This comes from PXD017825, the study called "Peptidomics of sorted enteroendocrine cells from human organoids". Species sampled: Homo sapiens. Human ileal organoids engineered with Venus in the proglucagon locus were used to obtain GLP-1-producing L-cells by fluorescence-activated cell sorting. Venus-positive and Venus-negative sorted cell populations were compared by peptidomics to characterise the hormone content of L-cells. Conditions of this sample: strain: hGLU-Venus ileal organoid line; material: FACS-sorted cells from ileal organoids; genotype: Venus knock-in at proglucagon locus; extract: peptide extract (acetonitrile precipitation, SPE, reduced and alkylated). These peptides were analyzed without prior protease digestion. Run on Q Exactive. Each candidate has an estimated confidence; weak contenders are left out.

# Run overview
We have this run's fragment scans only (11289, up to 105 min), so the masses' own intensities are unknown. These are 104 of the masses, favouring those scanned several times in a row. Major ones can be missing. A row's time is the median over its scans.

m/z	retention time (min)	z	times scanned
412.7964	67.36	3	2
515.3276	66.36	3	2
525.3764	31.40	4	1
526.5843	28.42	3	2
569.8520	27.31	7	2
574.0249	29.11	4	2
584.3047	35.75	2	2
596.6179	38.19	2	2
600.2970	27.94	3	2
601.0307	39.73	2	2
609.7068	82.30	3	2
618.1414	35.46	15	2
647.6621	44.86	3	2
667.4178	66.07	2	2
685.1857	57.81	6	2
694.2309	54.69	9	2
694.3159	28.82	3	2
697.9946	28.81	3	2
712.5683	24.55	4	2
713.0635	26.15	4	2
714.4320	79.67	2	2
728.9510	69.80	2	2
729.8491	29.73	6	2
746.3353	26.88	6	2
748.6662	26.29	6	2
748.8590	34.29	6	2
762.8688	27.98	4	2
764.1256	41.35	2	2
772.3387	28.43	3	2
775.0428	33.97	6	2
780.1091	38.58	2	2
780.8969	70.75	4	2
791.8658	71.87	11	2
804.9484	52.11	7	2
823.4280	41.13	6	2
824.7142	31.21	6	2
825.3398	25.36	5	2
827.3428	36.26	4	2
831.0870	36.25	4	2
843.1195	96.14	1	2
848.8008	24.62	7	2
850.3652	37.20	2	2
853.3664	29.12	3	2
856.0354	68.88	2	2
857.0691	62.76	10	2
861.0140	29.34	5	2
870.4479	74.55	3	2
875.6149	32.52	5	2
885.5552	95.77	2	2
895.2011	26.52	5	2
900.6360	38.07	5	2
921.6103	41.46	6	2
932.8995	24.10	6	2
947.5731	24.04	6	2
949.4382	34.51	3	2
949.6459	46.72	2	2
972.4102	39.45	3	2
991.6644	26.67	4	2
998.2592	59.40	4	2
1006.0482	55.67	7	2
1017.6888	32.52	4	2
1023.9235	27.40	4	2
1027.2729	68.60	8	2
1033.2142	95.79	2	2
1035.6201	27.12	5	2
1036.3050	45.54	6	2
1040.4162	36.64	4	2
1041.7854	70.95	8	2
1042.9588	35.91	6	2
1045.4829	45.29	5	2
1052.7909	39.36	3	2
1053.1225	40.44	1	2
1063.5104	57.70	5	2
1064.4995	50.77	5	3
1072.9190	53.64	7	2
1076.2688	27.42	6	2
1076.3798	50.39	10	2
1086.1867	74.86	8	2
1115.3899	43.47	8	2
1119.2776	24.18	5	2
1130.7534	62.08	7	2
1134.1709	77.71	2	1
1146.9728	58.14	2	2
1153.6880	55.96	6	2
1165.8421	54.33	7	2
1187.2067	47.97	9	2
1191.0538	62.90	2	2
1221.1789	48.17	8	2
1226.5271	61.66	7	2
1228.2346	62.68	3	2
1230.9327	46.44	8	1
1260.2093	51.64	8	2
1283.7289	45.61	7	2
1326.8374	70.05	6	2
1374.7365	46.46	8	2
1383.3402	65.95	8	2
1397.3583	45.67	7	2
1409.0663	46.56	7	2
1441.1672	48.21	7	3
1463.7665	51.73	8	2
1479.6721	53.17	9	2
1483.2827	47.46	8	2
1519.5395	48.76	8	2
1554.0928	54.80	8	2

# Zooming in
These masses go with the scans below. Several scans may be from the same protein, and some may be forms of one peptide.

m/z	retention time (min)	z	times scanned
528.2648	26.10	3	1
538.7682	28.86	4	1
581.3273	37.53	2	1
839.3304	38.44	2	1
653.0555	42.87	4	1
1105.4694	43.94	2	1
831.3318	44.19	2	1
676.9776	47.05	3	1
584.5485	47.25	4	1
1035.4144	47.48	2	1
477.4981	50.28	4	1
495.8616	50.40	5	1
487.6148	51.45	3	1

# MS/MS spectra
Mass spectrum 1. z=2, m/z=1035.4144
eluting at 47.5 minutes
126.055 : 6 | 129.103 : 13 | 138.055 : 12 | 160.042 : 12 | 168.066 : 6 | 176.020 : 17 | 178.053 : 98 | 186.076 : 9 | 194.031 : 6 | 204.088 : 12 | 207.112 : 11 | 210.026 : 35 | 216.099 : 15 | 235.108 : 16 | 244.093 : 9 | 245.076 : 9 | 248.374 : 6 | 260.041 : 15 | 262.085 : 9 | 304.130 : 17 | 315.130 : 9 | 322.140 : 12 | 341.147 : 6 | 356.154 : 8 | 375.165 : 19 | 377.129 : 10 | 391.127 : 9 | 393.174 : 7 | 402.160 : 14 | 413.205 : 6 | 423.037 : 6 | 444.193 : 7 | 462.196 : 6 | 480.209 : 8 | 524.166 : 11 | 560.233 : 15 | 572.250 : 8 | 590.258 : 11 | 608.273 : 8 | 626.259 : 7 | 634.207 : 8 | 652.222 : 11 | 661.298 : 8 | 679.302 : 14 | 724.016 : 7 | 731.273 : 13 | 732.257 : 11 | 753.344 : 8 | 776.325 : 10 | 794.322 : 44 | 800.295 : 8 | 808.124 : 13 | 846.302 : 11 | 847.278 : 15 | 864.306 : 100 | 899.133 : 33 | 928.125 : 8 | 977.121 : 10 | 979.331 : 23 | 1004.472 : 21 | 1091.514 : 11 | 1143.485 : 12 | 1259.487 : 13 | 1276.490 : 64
Explained peaks: y3 at 377.129; y4 at 524.166; y5 at 652.222; y7 at 864.306; y8 at 979.331; y11 at 1276.490; b2 at 235.108; b3 at 322.140; b4 at 393.174; b5 at 480.209; b6 at 608.273; b7 at 679.302; b8 at 794.322; b10 at 1004.472; b11 at 1091.514; y2-H2O at 245.076; y5-H2O at 634.207; y7-H2O at 846.302; y7-NH3 at 847.278; y11-NH3 at 1259.487; b3-H2O at 304.130; b4-H2O at 375.165; b5-H2O at 462.196; b6-H2O at 590.258; b7-H2O at 661.298; b8-H2O at 776.325; a2 at 207.112; SQ internal at 216.099; DQ internal at 244.093; M[Oxidation]N internal at 262.085; QAD internal at 315.130; PDQ internal at 341.147; DQM[Oxidation] internal at 391.127; SQAD internal at 402.160; DPLS internal at 413.205
Top candidate: SFSASQADPLSDPDQM[Oxidation]NED
Assignment confidence: secure, 99%
Source protein: Pro-glucagon (GCG, P01275)

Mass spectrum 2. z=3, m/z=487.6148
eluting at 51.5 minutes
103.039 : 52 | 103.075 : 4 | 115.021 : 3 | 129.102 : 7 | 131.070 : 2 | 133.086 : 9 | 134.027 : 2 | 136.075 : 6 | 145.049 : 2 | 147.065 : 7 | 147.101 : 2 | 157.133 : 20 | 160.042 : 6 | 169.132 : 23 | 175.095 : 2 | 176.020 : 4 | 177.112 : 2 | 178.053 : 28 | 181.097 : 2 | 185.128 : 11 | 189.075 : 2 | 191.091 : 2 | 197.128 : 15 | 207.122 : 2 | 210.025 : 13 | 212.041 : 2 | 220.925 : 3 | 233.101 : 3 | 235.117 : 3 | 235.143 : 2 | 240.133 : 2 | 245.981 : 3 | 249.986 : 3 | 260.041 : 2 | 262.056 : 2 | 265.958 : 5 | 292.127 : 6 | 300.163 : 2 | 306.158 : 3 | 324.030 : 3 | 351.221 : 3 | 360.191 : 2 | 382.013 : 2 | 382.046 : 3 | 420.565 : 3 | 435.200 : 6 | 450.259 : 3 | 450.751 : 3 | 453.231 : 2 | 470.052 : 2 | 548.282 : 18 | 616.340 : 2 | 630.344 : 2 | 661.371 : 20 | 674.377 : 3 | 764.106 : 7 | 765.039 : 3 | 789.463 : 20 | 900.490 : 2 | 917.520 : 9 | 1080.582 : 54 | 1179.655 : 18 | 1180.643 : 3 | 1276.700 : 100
Explained peaks: y2 at 306.158; y3 at 435.200; y4 at 548.282; y5 at 661.371; y6 at 789.463; y7 at 917.520; y8 at 1080.582; y9 at 1179.655; y10 at 1276.700; y11^2 at 674.377; b2 at 185.128; y7-NH3 at 900.490; y7-H2O^2 at 450.259; y7-NH3^2 at 450.751; y10-NH3^2 at 630.344; a2 at 157.133; PV-CO internal at 169.132; PV internal at 197.128; YQ internal at 292.127; PVY internal at 360.191; PVYQK internal at 616.340; Imm-Y at 136.075
Top candidate: LAPVYQKLLERM
Assignment confidence: secure, 99%
Source protein: Transforming growth factor-beta-induced protein ig-h3 (TGFBI, Q15582)

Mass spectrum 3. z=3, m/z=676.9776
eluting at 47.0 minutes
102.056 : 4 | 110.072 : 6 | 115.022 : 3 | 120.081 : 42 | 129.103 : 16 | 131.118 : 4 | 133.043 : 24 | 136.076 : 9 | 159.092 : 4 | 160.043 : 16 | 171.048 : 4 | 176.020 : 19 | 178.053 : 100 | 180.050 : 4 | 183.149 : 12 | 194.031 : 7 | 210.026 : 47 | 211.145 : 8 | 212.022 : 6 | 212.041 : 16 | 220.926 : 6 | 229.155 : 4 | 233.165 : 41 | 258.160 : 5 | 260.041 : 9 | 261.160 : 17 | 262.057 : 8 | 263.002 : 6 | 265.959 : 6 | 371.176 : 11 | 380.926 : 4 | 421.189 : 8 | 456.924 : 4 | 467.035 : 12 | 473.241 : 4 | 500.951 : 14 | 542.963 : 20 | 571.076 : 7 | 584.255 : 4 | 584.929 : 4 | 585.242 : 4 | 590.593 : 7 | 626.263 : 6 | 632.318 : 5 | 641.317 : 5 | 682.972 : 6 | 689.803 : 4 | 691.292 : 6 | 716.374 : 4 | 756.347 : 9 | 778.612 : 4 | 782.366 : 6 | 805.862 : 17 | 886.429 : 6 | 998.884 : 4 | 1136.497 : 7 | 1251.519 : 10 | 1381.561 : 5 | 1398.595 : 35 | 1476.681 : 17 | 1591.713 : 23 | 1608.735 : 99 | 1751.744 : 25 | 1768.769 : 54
Explained peaks: y9 at 1136.497; y10 at 1251.519; y10^2 at 626.263; y11 at 1398.595; y12^2 at 756.347; y13 at 1608.735; y14 at 1768.769; b2 at 261.160; b3 at 421.189; y11-NH3 at 1381.561; y11-NH3^2 at 691.292; y13-NH3 at 1591.713; y14-NH3 at 1751.744; a2 at 233.165; PL-CO internal at 183.149; PL internal at 211.145; LC[Carbamidomethyl]P internal at 371.176; PLFD internal at 473.241; Imm-E at 102.056; Imm-F at 120.081; Imm-C(cam) at 133.043
Top candidate: FLC[Carbamidomethyl]PLFDESC[Carbamidomethyl]KDREVN
Assignment confidence: probable, 90%
Source protein: Insulin-degrading enzyme (IDE, P14735)

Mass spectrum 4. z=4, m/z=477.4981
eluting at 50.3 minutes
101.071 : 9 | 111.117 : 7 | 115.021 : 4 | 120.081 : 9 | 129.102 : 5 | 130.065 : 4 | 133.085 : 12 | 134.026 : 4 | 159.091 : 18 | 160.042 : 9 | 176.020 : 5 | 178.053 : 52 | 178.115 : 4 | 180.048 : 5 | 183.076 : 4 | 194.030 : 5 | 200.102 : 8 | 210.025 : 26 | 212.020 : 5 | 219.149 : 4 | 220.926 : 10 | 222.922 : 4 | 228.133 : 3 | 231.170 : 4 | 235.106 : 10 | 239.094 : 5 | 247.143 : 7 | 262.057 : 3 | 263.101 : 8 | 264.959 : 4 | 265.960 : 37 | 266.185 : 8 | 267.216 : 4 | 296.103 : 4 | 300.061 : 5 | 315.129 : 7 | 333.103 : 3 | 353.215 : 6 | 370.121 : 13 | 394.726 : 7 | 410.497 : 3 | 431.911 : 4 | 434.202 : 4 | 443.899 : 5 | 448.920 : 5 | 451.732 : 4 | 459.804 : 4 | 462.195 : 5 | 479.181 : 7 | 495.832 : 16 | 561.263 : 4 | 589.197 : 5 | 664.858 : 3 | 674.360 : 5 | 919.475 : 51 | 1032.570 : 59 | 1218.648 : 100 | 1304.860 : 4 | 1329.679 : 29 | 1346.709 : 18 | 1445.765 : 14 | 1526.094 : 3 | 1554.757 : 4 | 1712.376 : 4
Explained peaks: y6^2 at 394.726; y7 at 919.475; y8 at 1032.570; y9 at 1218.648; y10 at 1346.709; y11 at 1445.765; b2 at 200.102; b3 at 315.129; b4 at 462.195; b5 at 561.263; y7-NH3^2 at 451.732; y10-NH3 at 1329.679; y10-H2O^2 at 664.858; b2-NH3 at 183.076; a4 at 434.202; FV-CO internal at 219.149; VQ internal at 228.133; DF-CO internal at 235.106; FV internal at 247.143; DF internal at 263.101; Imm-Q at 101.071; Imm-F at 120.081; Imm-W at 159.091
Top candidate: AQDFVQWLMNTKRNR
Assignment confidence: secure, 99%
Source protein: Pro-glucagon (GCG, P01275)

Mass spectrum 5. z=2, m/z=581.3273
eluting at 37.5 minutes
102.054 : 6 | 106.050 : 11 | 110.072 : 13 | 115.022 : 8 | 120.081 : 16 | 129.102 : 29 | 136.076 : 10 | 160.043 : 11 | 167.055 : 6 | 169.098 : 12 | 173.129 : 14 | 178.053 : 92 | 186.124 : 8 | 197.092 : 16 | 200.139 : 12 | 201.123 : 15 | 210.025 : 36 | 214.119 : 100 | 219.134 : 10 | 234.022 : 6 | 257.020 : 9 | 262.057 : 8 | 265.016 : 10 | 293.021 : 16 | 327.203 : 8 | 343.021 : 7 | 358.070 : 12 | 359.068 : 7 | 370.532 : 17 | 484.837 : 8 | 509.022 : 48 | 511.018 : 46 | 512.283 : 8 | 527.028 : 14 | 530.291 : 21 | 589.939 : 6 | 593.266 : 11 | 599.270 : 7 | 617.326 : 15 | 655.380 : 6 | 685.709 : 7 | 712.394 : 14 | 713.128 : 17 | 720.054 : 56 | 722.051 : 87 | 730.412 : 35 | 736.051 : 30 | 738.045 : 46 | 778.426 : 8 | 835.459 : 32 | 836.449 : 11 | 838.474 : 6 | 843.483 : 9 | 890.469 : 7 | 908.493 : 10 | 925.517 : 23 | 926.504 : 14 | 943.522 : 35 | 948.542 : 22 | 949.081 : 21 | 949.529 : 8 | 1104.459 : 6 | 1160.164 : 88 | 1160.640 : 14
Explained peaks: y1 at 106.050; y2 at 219.134; y8 at 778.426; y9 at 835.459; y10 at 948.542; b2 at 214.119; b3 at 327.203; b10 at 943.522; y2-H2O at 201.123; b2-NH3 at 197.092; b9-H2O at 838.474; b10-H2O at 925.517; b10-NH3 at 926.504; a2 at 186.124
Top candidate: VNLGGSKSISIS
Assignment confidence: probable, 90%
Source protein: Keratin, type II cytoskeletal 1 (KRT1, P04264) (or a close relative), a common contaminant

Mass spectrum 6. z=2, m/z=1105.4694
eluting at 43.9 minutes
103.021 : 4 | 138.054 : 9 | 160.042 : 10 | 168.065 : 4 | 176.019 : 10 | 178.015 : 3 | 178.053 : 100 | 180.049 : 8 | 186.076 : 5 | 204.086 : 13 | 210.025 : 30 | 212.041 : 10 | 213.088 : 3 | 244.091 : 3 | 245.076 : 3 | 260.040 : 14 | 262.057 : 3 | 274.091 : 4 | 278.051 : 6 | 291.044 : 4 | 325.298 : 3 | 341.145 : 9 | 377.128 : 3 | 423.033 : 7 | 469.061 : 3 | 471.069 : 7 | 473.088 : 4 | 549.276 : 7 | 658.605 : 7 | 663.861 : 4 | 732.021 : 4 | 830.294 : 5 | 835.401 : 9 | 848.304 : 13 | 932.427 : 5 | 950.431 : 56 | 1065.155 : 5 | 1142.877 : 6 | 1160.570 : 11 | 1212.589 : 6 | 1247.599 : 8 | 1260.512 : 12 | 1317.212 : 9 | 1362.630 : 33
Explained peaks: y3 at 377.128; y7 at 848.304; y11 at 1260.512; b5 at 549.276; b8 at 835.401; b9 at 950.431; b11 at 1160.570; b12 at 1247.599; b13 at 1362.630; y2-H2O at 245.076; y7-H2O at 830.294; b9-H2O at 932.427; PDQ internal at 341.145
Top candidate: RSFSASQADPLSDPDQMNED
Assignment confidence: probable, 90%
Source protein: Pro-glucagon (GCG, P01275)

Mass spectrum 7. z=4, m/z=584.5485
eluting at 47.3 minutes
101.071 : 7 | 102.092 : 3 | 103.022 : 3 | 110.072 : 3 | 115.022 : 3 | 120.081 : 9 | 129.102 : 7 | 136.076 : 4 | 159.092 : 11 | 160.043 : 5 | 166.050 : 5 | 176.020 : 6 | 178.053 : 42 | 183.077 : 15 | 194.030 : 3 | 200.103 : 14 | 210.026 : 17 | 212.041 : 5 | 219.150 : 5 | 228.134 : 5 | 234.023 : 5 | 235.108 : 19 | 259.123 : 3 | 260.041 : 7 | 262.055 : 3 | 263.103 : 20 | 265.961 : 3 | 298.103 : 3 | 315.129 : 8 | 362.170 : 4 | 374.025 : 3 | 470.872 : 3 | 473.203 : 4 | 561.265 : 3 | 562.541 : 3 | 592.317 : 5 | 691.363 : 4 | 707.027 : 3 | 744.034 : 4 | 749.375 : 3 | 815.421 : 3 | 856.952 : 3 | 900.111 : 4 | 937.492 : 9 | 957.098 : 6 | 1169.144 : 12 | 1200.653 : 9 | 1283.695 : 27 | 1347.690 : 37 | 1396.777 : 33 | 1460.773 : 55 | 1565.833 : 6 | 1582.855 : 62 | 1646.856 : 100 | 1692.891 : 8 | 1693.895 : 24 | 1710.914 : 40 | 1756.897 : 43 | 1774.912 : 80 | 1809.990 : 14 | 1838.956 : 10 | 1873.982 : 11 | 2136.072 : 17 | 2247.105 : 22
Against scan 4, this peptide measures about 428.20 Da heavier. Recurring here: that scan's b2, b3 and b5. Shifted by that mass: that scan's y7 to 1347.690 (y11 here), y8 to 1460.773 (y12 here), y9 to 1646.856 (y13 here), y10 to 1774.912 (y14 here), y11 to 1873.982 (y15 here).
Explained peaks: y10 at 1200.653; y11 at 1347.690; y12 at 1460.773; y13 at 1646.856; y14 at 1774.912; y15 at 1873.982; y15^2 at 937.492; y17 at 2136.072; b2 at 200.103; b3 at 315.129; b5 at 561.265; b18^3 at 749.375; y11-CH4SO at 1283.695; y12-CH4SO at 1396.777; y13-CH4SO at 1582.855; y13-NH3^2 at 815.421; y14-CH4SO at 1710.914; y14-H2O at 1756.897; y15-CH4SO at 1809.990; y18-NH3 at 2247.105; b2-NH3 at 183.077; b3-NH3 at 298.103; VQ internal at 228.134; DF-CO internal at 235.108; DF internal at 263.103; DFV internal at 362.170; Imm-Q at 101.071; Imm-F at 120.081; Imm-W at 159.092
Top candidate: AQDFVQWLM[Oxidation]NTKRNRNNIA
Assignment confidence: secure, 99%
Source protein: Pro-glucagon (GCG, P01275)

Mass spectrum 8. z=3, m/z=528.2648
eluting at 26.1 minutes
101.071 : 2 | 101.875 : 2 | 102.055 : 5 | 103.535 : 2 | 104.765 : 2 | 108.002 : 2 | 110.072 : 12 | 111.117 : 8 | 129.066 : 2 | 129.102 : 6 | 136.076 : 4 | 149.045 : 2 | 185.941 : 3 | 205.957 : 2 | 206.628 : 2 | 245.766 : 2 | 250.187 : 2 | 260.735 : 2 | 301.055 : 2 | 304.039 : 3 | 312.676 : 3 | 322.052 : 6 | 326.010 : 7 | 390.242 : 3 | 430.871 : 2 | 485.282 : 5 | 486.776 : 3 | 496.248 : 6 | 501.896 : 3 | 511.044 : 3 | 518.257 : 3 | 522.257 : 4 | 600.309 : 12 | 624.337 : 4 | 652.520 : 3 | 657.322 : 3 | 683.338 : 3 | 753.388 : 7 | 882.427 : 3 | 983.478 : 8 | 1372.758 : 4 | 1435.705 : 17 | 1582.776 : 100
Explained peaks: y4 at 496.248; y5^2 at 312.676; y6 at 753.388; y7 at 882.427; y8 at 983.478; b4 at 485.282; b5 at 600.309; b11-NH3^2 at 657.322; prec-H2O^3 at 522.257; prec at 1582.776; Imm-Q at 101.071; Imm-E at 102.055
Top candidate: RSLQDTEEKSRSF
Assignment confidence: secure, 99%
Source protein: Pro-glucagon (GCG, P01275)

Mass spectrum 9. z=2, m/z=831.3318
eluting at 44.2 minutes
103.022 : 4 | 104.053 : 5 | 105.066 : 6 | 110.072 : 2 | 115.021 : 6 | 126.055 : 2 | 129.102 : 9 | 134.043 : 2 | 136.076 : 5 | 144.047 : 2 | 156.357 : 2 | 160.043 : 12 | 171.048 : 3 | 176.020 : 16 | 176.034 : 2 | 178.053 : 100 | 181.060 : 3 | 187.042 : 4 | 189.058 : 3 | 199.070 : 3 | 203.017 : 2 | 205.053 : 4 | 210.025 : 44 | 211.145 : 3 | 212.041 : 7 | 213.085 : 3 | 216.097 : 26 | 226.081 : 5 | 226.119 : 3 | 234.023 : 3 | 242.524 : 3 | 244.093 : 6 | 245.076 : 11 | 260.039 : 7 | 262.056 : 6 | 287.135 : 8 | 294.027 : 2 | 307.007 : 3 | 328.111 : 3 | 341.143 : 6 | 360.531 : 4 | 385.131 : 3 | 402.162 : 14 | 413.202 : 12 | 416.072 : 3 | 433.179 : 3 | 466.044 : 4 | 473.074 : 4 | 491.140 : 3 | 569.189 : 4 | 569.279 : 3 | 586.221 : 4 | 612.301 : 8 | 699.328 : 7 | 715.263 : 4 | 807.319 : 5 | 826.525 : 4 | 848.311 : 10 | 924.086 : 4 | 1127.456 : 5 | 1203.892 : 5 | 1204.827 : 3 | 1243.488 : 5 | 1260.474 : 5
Compared with scan 6, the neutral mass is about 548.28 Da lighter. Shared peaks include scan 6's y7. Shifted by that mass: that scan's b8 to 287.135 (b3 here), b9 to 402.162 (b4 here), b11 to 612.301 (b6 here), b12 to 699.328 (b7 here).
Explained peaks: y1 at 134.043; y7 at 848.311; b2 at 216.097; b3 at 287.135; b4 at 402.162; b6 at 612.301; b7 at 699.328; y2-H2O at 245.076; y4-NH3 at 491.140; y11-NH3 at 1243.488; b2-NH3 at 199.070; b4-NH3 at 385.131; DPD internal at 328.111; PDQ internal at 341.143; DPLS internal at 413.202; Imm-M at 104.053
Top candidate: SQADPLSDPDQMNED
Assignment confidence: secure, 99%
Source protein: Pro-glucagon (GCG, P01275)

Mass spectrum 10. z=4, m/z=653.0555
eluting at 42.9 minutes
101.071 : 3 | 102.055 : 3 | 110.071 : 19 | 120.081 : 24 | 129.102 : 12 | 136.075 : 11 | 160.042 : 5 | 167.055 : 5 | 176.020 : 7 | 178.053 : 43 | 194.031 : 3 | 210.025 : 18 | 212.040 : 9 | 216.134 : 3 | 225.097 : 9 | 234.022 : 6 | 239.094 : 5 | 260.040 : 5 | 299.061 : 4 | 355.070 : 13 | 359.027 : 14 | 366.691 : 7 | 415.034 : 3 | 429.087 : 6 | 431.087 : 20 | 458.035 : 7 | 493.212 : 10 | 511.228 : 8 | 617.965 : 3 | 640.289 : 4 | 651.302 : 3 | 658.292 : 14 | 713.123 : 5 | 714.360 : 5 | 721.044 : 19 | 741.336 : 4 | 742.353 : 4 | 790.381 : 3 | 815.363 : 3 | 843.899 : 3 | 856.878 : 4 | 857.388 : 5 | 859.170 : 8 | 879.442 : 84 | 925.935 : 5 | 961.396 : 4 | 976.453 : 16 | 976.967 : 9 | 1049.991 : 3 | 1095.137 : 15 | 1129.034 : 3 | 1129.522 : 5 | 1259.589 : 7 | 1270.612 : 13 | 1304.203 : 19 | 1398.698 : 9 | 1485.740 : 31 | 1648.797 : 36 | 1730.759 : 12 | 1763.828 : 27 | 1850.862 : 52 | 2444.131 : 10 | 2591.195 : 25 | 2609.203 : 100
Explained peaks: y7 at 879.442; y10 at 1270.612; y11 at 1398.698; y12 at 1485.740; y13 at 1648.797; y14 at 1763.828; y15 at 1850.862; y15^2 at 925.935; y16^2 at 976.453; y16^3 at 651.302; y17^2 at 1049.991; y19^2 at 1129.034; b2 at 225.097; b5 at 511.228; b6 at 658.292; b9 at 961.396; b15 at 1730.759; b21 at 2444.131; b5-H2O at 493.212; b6-H2O at 640.289; b7-H2O at 741.336; b15-H2O^2 at 856.878; prec at 2609.203; SK internal at 216.134; Imm-Q at 101.071; Imm-H at 110.071; Imm-F at 120.081; Imm-Y at 136.075
Top candidate: HSQGTFTSDYSKYLDSRRAQDF
Assignment confidence: secure, 99%
Source protein: Pro-glucagon (GCG, P01275)

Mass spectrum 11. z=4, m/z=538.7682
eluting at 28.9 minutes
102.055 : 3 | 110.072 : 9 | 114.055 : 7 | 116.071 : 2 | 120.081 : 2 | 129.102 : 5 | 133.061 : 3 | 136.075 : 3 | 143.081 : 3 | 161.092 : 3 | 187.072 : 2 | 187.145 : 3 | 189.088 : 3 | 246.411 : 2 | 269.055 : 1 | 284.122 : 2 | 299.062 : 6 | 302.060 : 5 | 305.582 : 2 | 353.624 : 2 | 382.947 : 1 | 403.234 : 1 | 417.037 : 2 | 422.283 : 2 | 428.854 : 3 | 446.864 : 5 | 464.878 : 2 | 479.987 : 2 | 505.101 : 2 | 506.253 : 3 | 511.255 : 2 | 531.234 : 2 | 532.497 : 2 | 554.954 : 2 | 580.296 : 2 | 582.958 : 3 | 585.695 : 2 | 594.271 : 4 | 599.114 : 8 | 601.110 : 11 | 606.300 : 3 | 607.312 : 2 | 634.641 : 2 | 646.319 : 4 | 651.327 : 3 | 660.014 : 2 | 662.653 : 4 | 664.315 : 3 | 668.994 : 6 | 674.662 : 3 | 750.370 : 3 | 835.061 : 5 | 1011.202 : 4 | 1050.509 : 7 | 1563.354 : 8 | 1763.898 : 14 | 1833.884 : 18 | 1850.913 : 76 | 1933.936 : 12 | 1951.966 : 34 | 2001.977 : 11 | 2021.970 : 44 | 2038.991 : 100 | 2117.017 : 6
Explained peaks: y1 at 133.061; y6 at 651.327; y15^3 at 554.954; y16 at 1763.898; y17 at 1850.913; y18 at 1951.966; y19 at 2038.991; b1 at 114.055; y2-NH3 at 187.072; y10-H2O at 1050.509; y17-NH3 at 1833.884; y18-H2O at 1933.936; y19-NH3 at 2021.970; b3-H2O at 284.122; b13-H2O^2 at 664.315; b19-H2O at 2001.977; ST-CO internal at 161.092; ST internal at 189.088; Imm-H at 110.072; Imm-F at 120.081
Top candidate: [Acetyl]-ASTSTTIRSHSSSRRGFSAN
Assignment confidence: probable, 90%
Source protein: Keratin, type II cytoskeletal 6A (KRT6A, P02538) (or a close relative), a common contaminant

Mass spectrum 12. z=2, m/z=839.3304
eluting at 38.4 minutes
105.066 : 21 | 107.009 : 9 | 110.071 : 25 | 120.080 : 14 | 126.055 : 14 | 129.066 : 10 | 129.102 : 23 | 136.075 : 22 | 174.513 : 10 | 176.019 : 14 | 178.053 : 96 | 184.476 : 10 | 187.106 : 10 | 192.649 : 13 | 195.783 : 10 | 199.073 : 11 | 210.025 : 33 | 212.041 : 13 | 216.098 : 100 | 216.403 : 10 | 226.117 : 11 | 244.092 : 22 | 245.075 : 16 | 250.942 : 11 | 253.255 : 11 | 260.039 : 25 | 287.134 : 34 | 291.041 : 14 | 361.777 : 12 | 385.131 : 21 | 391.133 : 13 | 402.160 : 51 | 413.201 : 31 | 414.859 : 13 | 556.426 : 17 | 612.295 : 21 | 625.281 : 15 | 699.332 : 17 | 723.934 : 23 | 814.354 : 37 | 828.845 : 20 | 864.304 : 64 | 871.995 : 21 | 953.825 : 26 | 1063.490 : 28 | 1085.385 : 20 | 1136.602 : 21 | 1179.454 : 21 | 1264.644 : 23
Relative to scan 9, the neutral mass is about 16.00 Da heavier. The peaks in common include scan 9's b2, b3, b4, b6 and b7. Shifted by that mass: that scan's y7 to 864.304.
Explained peaks: y7 at 864.304; y10 at 1179.454; b2 at 216.098; b3 at 287.134; b4 at 402.160; b6 at 612.295; b7 at 699.332; b8 at 814.354; y2-H2O at 245.075; b2-NH3 at 199.073; b4-NH3 at 385.131; DPLS internal at 413.201; PLSDPD internal at 625.281
Top candidate: SQADPLSDPDQM[Oxidation]NED
Assignment confidence: secure, 98%
Source protein: Pro-glucagon (GCG, P01275)

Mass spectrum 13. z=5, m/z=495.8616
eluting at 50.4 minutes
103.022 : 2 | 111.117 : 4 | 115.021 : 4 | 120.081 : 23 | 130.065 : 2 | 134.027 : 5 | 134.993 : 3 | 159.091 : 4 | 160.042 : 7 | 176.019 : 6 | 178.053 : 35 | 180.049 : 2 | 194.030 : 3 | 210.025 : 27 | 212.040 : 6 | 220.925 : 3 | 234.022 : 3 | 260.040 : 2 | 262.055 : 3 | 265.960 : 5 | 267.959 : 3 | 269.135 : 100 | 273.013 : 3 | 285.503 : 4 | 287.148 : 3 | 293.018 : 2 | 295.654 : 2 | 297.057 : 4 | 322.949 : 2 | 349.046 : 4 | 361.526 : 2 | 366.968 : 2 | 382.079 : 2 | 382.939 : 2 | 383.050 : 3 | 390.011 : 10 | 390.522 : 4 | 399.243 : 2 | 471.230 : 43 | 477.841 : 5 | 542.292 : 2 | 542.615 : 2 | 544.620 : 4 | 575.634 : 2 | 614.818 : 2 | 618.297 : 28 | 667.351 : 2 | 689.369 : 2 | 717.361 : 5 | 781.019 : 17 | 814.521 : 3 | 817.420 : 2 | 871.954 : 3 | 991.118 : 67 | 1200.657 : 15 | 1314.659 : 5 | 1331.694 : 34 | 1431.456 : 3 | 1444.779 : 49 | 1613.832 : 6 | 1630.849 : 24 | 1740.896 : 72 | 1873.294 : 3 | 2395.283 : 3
Explained peaks: y10 at 1200.657; y11 at 1331.694; y12 at 1444.779; y13 at 1630.849; b4 at 471.230; b5 at 618.297; b6 at 717.361; y11-NH3 at 1314.659; y13-NH3 at 1613.832; y14-H2O at 1740.896; a6 at 689.369; KRN internal at 399.243; Imm-F at 120.081; Imm-W at 159.091
Top candidate: RAQDFVQWLMNTKRNRNNIA
Assignment confidence: probable, 90%
Source protein: Pro-glucagon (GCG, P01275)

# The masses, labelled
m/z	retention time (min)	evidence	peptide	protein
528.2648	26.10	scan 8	RSLQDTEEKSRSF	GCG
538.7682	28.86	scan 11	[Acetyl]-ASTSTTIRSHSSSRRGFSAN	KRT6A (or a close relative), a contaminant
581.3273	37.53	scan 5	VNLGGSKSISIS	KRT1 (or a close relative), a contaminant
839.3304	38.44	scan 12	SQADPLSDPDQM[Oxidation]NED	GCG
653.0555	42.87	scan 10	HSQGTFTSDYSKYLDSRRAQDF	GCG
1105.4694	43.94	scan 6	RSFSASQADPLSDPDQMNED	GCG
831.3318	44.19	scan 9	SQADPLSDPDQMNED	GCG
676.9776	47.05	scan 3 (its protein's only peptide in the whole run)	FLC[Carbamidomethyl]PLFDESC[Carbamidomethyl]KDREVN	IDE (rests on one peptide)
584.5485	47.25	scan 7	AQDFVQWLM[Oxidation]NTKRNRNNIA	GCG
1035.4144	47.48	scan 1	SFSASQADPLSDPDQM[Oxidation]NED	GCG
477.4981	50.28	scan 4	AQDFVQWLMNTKRNR	GCG
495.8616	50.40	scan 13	RAQDFVQWLMNTKRNRNNIA	GCG
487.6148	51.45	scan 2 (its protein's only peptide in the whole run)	LAPVYQKLLERM	TGFBI (rests on one peptide)

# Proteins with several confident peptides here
- Scans 1, 4, 6, 7, 8, 9, 10, 12 and 13: 8 peptides of Pro-glucagon (GCG, P01275). These scans cover residues 21-50 and 53-89 of its 180 residues.